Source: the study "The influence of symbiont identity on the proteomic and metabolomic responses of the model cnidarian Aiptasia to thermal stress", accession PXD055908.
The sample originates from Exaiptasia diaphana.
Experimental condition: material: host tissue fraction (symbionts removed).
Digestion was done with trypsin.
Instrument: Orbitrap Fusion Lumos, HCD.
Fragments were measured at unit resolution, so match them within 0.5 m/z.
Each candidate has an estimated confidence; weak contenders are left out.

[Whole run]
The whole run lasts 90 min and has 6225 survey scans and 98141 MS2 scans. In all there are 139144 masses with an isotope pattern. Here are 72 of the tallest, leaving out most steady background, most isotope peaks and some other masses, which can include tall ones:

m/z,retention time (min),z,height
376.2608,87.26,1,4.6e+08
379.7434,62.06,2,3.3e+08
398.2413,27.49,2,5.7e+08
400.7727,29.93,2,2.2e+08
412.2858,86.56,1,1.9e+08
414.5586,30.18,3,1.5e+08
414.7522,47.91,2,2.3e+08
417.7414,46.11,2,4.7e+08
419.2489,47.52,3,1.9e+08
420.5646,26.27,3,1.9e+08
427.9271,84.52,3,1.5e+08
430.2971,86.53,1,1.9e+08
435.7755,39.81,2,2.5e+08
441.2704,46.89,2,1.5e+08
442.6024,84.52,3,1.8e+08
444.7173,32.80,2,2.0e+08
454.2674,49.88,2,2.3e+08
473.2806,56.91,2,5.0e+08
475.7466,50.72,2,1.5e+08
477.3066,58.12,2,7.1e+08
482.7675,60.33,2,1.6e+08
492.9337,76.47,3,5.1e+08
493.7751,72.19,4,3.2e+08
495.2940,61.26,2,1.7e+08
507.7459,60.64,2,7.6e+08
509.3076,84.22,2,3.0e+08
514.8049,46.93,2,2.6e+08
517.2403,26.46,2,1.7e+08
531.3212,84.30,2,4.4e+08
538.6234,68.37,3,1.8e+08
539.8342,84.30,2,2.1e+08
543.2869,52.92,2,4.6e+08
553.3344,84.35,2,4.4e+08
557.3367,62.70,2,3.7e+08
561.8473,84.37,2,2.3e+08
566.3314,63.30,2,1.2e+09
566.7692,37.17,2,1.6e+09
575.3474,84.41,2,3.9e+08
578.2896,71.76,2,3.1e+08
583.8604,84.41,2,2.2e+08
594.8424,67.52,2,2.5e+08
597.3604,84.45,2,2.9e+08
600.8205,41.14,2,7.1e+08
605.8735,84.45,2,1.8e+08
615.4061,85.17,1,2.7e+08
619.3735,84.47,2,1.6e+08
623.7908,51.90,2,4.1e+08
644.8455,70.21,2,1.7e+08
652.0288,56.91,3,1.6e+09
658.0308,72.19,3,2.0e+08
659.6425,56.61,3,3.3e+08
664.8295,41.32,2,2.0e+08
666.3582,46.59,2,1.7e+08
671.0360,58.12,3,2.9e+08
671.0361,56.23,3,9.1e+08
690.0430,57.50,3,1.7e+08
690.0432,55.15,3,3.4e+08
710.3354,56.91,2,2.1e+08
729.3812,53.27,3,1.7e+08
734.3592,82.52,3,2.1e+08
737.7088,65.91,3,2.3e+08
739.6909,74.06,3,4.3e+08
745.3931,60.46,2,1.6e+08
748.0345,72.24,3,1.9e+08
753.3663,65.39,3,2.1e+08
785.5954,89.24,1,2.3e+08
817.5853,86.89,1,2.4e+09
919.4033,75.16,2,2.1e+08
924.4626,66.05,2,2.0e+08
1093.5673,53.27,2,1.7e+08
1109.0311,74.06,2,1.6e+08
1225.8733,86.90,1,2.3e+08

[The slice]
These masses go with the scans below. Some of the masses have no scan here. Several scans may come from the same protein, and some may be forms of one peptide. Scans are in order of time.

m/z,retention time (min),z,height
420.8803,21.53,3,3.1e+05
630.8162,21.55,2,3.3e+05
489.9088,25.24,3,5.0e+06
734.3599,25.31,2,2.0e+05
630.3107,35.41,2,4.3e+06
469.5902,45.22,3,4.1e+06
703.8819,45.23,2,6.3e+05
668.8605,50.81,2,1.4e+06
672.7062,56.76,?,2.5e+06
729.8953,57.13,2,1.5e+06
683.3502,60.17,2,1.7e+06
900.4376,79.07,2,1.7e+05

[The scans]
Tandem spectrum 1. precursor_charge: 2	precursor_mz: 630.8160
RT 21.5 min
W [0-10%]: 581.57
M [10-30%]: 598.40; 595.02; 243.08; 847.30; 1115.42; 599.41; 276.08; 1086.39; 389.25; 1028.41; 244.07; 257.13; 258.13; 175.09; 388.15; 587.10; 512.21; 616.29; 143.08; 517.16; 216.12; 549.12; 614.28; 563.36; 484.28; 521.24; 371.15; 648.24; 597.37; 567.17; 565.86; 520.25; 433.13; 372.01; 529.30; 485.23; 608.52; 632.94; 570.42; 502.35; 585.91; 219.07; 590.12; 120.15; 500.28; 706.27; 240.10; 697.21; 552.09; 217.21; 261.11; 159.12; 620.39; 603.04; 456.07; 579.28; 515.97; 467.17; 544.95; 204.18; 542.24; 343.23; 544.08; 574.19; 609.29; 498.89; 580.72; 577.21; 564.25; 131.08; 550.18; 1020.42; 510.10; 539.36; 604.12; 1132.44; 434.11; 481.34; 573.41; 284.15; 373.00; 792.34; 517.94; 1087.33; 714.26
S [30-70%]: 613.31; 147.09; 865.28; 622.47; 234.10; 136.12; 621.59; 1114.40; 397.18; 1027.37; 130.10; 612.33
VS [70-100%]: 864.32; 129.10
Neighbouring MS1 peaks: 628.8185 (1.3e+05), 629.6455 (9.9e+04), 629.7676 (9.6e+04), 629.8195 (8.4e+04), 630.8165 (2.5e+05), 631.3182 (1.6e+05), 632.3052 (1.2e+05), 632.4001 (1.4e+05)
Sequence: RLYSQTDYSK
Estimated confidence: 0.99
Source protein: NADH dehydrogenase [ubiquinone] 1 alpha subcomplex subunit 4 (A0A913YA90)
Fragment assignments: b7 at 864.32, a1 at 129.10, y5 at 613.31, y1 at 147.09, b7 isotope at 865.28, y2 at 234.10, imm. Y at 136.12, precursor-H2O++ at 621.59, b9 at 1114.40, y3 at 397.18, b8 at 1027.37, b7-NH3 at 847.30, b9 isotope at 1115.42, b8 isotope at 1028.41, y4 at 512.21, y2-H2O at 216.12, y5 isotope at 614.28, b5 at 648.24, b4 at 520.25, b3 at 433.13, b4-H2O at 502.35

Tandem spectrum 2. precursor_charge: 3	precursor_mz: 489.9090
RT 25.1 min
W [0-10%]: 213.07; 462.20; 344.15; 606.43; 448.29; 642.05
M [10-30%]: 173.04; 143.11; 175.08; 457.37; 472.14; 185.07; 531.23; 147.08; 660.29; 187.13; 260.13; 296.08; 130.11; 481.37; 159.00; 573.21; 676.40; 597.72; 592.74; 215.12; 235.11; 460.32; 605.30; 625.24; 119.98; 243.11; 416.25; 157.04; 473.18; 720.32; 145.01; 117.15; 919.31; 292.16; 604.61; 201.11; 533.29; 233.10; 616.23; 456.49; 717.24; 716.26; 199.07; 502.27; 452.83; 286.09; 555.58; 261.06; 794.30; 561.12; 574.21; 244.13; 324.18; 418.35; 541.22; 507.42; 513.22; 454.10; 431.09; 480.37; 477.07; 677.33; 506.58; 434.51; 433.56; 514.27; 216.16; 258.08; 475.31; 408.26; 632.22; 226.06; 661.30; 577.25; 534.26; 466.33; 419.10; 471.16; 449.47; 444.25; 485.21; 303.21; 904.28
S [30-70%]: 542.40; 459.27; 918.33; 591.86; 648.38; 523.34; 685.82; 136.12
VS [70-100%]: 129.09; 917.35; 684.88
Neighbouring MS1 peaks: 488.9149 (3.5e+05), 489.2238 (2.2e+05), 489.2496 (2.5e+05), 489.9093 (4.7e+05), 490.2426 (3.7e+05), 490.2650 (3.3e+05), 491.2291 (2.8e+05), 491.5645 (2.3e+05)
Sequence: VC[Carbamidomethyl]YKPC[Carbamidomethyl]EDLKR
Estimated confidence: 0.99
Source protein: ShKT domain-containing protein (A0A913Y4C5)
Fragment assignments: y7 at 917.35, y10++ at 684.88, y7++ at 459.27, y7 isotope at 918.33, b5 at 648.38, y8++ at 523.34, imm. Y at 136.12, y1 at 175.08, y4 at 531.23, y5 at 660.29, b2 at 260.13, y3 at 416.25, y1-H2O at 157.04, y2-NH3 at 286.09, y4-H2O at 513.22, y5 isotope at 661.30, y2 at 303.21

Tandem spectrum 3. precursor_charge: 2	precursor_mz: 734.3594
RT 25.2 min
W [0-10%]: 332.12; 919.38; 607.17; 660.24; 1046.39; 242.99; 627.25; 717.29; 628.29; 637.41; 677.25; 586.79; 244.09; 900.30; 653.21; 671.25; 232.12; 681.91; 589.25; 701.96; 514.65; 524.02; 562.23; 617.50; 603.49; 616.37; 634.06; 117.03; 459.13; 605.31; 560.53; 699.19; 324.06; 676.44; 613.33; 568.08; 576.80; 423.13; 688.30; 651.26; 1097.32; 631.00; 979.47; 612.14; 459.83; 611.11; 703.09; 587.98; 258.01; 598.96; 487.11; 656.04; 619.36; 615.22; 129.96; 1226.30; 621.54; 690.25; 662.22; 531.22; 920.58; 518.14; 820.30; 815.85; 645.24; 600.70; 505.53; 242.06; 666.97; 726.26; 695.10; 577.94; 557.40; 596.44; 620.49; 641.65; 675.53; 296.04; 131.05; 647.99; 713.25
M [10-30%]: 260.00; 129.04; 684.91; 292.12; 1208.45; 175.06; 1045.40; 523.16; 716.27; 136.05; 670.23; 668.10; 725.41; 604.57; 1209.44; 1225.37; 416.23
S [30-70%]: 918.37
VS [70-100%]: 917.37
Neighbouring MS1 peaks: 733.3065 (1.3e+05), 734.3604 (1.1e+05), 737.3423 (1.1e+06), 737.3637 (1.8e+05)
Same neutral mass as scan 2, in a different charge state and at about the same time. The peaks in common include scan 2's b2, y1, y3, y4, y5, y7 and y10++.
Sequence: VC[Carbamidomethyl]YKPC[Carbamidomethyl]EDLKR
Estimated confidence: 0.99
Source protein: ShKT domain-containing protein (A0A913Y4C5)
Fragment assignments: y7 at 917.37, y7 isotope at 918.37, b2 at 260.00, y10++ at 684.91, y9 at 1208.45, y1 at 175.06, y8 at 1045.40, a4 or y8++ at 523.16, imm. Y at 136.05, precursor-H2O++ at 725.41, y9++ at 604.57, y9 isotope at 1209.44, y3 at 416.23, y5 at 660.24, y8 isotope at 1046.39, b2-NH3 at 242.99, y7-NH3 at 900.30, a2 at 232.12, b3 at 423.13, y4 at 531.22, y6 at 820.30, b2-H2O at 242.06

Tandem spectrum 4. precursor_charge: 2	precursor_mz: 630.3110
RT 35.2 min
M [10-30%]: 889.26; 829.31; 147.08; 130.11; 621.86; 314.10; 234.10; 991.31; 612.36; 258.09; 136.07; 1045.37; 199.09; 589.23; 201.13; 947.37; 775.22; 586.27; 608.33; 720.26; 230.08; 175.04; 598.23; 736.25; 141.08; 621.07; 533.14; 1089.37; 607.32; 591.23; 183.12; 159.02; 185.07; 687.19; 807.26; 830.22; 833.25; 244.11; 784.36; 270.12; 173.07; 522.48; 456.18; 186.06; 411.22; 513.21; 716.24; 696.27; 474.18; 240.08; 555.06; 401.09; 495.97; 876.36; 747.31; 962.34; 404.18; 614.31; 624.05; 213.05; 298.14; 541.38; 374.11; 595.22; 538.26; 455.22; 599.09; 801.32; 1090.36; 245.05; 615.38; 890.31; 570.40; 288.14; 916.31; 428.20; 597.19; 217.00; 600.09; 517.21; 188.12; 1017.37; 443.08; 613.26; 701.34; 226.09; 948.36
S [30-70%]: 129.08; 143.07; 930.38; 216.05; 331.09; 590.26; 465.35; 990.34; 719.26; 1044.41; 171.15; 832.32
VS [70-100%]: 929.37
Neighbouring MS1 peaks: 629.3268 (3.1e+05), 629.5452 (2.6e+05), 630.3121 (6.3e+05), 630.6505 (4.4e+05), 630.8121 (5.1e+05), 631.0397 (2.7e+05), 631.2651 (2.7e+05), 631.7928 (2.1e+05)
Sequence: TNDPLEGEAVSK
Estimated confidence: 0.99
Source protein: EGF-like domain-containing protein (A0A913XG00)
Fragment assignments: y9 at 929.37, y1-H2O at 129.08, y9 isotope at 930.38, b2 at 216.05, b3 at 331.09, y6 at 590.26, y9++ at 465.35, y7 at 719.26, y10 at 1044.41, y8 at 832.32, y1 at 147.08, b3-NH3 at 314.10, y2 at 234.10, y10 isotope at 1045.37, b2-NH3 at 199.09, y7 isotope at 720.26, y5 at 533.14, y6 isotope at 591.23, y8 isotope at 833.25, a5 at 513.21, y4 at 404.18, b4 at 428.20, a2 at 188.12, y7-H2O at 701.34

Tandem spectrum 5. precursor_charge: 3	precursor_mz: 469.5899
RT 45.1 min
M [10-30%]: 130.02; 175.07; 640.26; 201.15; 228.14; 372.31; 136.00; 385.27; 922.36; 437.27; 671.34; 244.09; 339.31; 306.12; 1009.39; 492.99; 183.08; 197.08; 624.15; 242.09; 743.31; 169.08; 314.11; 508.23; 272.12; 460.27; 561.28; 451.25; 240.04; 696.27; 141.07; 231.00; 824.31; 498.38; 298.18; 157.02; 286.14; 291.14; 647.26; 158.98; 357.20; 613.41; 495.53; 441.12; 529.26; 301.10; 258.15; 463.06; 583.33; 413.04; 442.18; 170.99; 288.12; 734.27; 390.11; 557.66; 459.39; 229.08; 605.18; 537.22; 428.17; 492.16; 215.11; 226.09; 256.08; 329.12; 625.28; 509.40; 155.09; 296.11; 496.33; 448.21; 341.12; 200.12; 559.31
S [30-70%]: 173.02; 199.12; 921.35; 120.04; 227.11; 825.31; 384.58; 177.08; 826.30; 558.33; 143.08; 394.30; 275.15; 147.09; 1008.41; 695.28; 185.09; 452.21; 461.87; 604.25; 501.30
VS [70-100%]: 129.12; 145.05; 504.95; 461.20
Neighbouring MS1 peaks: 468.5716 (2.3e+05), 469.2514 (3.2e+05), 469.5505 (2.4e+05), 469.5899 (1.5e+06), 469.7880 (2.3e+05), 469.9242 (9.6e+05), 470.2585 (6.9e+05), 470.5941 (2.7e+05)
Sequence: TALLSPEASFDKK
Estimated confidence: 0.99
Source protein: NADH dehydrogenase [ubiquinone] 1 alpha subcomplex subunit 4 (A0A913YA90)
Fragment assignments: a2 at 145.05, y9++ at 504.95, y8++ at 461.20, b2 at 173.02, y8 at 921.35, imm. F at 120.04, y2 at 275.15, y1 at 147.09, y9 at 1008.41, y6 at 695.28, y8 isotope at 922.36, y9 isotope at 1009.39, y10++ at 561.28, y6 isotope at 696.27, y7 at 824.31, b3 at 286.14, a3 or y2-NH3 at 258.15, b6 at 583.33, y3 at 390.11, y4 at 537.22

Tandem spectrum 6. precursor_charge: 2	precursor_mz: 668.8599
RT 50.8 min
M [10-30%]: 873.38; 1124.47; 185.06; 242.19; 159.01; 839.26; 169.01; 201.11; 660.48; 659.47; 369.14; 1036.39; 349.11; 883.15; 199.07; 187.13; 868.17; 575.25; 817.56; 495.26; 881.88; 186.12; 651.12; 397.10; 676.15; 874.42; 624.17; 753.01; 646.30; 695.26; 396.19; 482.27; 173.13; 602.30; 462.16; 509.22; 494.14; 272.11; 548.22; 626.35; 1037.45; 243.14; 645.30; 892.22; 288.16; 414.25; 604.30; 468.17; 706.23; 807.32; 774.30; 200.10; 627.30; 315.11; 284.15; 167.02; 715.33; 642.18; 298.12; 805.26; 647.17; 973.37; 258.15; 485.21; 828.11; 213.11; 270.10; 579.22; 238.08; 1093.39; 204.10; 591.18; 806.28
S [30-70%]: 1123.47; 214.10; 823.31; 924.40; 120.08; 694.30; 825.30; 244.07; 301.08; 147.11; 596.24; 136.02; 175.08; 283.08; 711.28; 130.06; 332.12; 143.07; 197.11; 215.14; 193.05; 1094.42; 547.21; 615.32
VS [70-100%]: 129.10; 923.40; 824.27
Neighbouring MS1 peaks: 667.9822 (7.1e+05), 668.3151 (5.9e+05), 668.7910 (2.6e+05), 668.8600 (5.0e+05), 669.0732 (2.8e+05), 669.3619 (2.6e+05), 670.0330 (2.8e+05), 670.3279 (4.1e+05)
Sequence: VNSLVLDTYGQK
Estimated confidence: 0.99
Source protein: Serine protease K12H4.7 (A0A913XFG2)
Fragment assignments: y1-H2O at 129.10, y8 at 923.40, y7 at 824.27, y10 at 1123.47, b2 at 214.10, y8 isotope at 924.40, y7 isotope at 825.30, b3 at 301.08, y1 at 147.11, y5 at 596.24, imm. Y at 136.02, b3-H2O at 283.08, y6 at 711.28, y3 at 332.12, b2-NH3 at 197.11, y10 isotope at 1124.47, y9 at 1036.39, b5-H2O or y4 at 495.26, b4-NH3 at 397.10, b4-H2O at 396.19, y8++ at 462.16, b6 at 626.35, y9 isotope at 1037.45, b4 at 414.25, y7-NH3 at 807.32, y3-NH3 at 315.11, a5 at 485.21, y5-NH3 at 579.22

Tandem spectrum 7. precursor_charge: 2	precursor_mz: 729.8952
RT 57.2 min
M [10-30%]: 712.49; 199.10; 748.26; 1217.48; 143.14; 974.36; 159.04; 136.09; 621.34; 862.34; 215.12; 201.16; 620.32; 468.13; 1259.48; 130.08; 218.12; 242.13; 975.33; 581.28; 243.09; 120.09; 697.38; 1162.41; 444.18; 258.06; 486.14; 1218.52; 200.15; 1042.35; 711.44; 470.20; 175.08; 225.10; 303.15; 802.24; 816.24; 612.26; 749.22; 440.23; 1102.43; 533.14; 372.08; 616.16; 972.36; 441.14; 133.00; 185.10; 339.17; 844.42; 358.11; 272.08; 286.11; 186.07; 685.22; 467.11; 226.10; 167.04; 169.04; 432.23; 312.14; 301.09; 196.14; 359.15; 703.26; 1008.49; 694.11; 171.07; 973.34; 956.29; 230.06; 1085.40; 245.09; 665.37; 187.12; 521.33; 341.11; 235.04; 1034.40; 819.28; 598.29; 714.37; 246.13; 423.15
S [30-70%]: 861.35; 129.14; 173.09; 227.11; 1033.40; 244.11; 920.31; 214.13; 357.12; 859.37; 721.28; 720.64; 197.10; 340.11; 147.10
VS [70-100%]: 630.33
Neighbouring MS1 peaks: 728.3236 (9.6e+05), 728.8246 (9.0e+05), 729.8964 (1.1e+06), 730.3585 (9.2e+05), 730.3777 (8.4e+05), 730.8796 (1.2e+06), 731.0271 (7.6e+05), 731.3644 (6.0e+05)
Sequence: QIDQLLQSTEGVK
Estimated confidence: 0.99
Source protein: Serine protease K12H4.7 (A0A913XFG2)
Fragment assignments: y8 at 861.35, a2 at 214.13, b3 at 357.12, precursor-H2O++ at 720.64, b3-NH3 at 340.11, y1 at 147.10, y7 at 748.26, y11 at 1217.48, y9 at 974.36, y8 isotope at 862.34, y6 at 620.32, b4-NH3 at 468.13, b2 at 242.13, b5-NH3 at 581.28, y11 isotope at 1218.52, b2-NH3 at 225.10, y3 at 303.15, y7 isotope at 749.22, y10 at 1102.43, y5 at 533.14, y3-NH3 at 286.11, b4-H2O at 467.11, y4 at 432.23, b5 at 598.29

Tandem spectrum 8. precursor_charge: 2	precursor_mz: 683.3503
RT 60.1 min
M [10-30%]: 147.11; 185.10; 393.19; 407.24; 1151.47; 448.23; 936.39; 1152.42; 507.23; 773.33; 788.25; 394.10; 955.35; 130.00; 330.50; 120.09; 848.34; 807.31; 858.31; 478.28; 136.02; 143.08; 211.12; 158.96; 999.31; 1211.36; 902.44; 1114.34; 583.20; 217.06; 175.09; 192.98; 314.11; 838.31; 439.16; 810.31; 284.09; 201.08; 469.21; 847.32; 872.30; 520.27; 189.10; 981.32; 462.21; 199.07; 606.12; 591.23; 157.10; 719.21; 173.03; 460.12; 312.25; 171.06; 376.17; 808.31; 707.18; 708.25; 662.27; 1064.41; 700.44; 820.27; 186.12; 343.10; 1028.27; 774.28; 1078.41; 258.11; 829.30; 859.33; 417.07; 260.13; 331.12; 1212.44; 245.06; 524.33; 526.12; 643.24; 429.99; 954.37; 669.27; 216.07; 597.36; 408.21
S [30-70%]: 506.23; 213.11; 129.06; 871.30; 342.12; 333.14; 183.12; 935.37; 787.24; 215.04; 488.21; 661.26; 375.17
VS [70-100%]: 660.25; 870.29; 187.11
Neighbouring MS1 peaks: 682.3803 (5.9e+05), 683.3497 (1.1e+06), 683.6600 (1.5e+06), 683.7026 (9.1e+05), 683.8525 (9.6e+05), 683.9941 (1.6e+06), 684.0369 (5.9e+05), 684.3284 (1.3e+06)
Sequence: DVSESEQAIFIK
Estimated confidence: 0.90
Source protein: Serine protease K12H4.7 (A0A913XFG2)
Fragment assignments: a2 at 187.11, y1-H2O at 129.06, y8 at 935.37, b2 at 215.04, y1 at 147.11, y3 at 407.24, y10 at 1151.47, y8 isotope at 936.39, y10 isotope at 1152.42, imm. F at 120.09, y7 at 848.34, b3-H2O at 284.09, y4 at 520.27, y5 at 591.23, y9 at 1064.41, b8-NH3 at 829.30, y2 at 260.13, y3 isotope at 408.21

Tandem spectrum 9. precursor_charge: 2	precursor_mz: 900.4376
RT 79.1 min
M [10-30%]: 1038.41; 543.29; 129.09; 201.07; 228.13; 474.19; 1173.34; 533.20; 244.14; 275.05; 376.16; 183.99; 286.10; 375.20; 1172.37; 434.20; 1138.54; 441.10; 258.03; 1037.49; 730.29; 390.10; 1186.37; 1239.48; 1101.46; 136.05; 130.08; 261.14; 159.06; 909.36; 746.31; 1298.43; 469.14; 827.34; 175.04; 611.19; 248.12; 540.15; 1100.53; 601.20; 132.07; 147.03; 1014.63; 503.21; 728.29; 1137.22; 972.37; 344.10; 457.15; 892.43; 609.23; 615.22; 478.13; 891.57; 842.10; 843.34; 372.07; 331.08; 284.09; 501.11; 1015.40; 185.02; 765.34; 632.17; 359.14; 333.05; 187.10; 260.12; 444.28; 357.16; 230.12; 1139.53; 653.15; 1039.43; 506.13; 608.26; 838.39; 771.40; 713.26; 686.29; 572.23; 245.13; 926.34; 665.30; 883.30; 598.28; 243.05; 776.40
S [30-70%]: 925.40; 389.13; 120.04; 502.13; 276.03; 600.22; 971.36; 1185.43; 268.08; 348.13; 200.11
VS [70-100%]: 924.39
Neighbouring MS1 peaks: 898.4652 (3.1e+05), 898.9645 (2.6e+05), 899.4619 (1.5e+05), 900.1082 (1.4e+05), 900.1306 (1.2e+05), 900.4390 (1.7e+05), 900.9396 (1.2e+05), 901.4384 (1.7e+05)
Sequence: [Carbamidomethyl]-C[Carbamidomethyl]GNILFEYNVVTGEK
Estimated confidence: 0.75
Source protein: Uncharacterized protein (A0A913Y9K1), if the peptide is right
Fragment assignments: b3 at 389.13, imm. F at 120.04, b4 at 502.13, y2 at 276.03, y10 at 1185.43, y9 at 1038.41, a4 at 474.19, y5 at 533.20, b2 at 275.05, y4 at 434.20, y2-H2O at 258.03, y10 isotope at 1186.37, imm. Y at 136.05, y8 at 909.36, y7 at 746.31, y1 at 147.03, y7-H2O at 728.29, b5 at 615.22, precursor-H2O++ at 891.57, b3-NH3 at 372.07, y6 at 632.17, y3 at 333.05, y9 isotope at 1039.43, b5-NH3 at 598.28

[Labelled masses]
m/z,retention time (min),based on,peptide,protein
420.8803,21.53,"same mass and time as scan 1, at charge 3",RLYSQTDYSK,NADH dehydrogenase [ubiquinone] 1 alpha subcomplex subunit 4 (A0A913YA90)
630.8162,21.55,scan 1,RLYSQTDYSK,NADH dehydrogenase [ubiquinone] 1 alpha subcomplex subunit 4 (A0A913YA90)
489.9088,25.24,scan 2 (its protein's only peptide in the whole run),VC[Carbamidomethyl]YKPC[Carbamidomethyl]EDLKR,ShKT domain-containing protein (A0A913Y4C5) (rests on one peptide)
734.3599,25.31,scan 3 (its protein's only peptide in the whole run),VC[Carbamidomethyl]YKPC[Carbamidomethyl]EDLKR,ShKT domain-containing protein (A0A913Y4C5) (rests on one peptide)
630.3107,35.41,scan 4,TNDPLEGEAVSK,EGF-like domain-containing protein (A0A913XG00)
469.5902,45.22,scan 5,TALLSPEASFDKK,NADH dehydrogenase [ubiquinone] 1 alpha subcomplex subunit 4 (A0A913YA90)
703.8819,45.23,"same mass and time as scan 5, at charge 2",TALLSPEASFDKK,NADH dehydrogenase [ubiquinone] 1 alpha subcomplex subunit 4 (A0A913YA90)
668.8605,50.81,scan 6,VNSLVLDTYGQK,Serine protease K12H4.7 (A0A913XFG2)
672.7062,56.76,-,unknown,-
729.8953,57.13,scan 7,QIDQLLQSTEGVK,Serine protease K12H4.7 (A0A913XFG2)
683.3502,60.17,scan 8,DVSESEQAIFIK,Serine protease K12H4.7 (A0A913XFG2)
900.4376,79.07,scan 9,[Carbamidomethyl]-C[Carbamidomethyl]GNILFEYNVVTGEK (uncertain),"Uncharacterized protein (A0A913Y9K1), if the peptide is right"

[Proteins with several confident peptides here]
- Scans 1 and 5: 2 peptides of NADH dehydrogenase [ubiquinone] 1 alpha subcomplex subunit 4 (A0A913YA90). These scans cover residues 33-45 and 61-70 of its 80 residues.
- Scans 6, 7 and 8: 3 peptides of Serine protease K12H4.7 (A0A913XFG2). These scans cover residues 232-244, 320-331 and 446-457 of its 497 residues.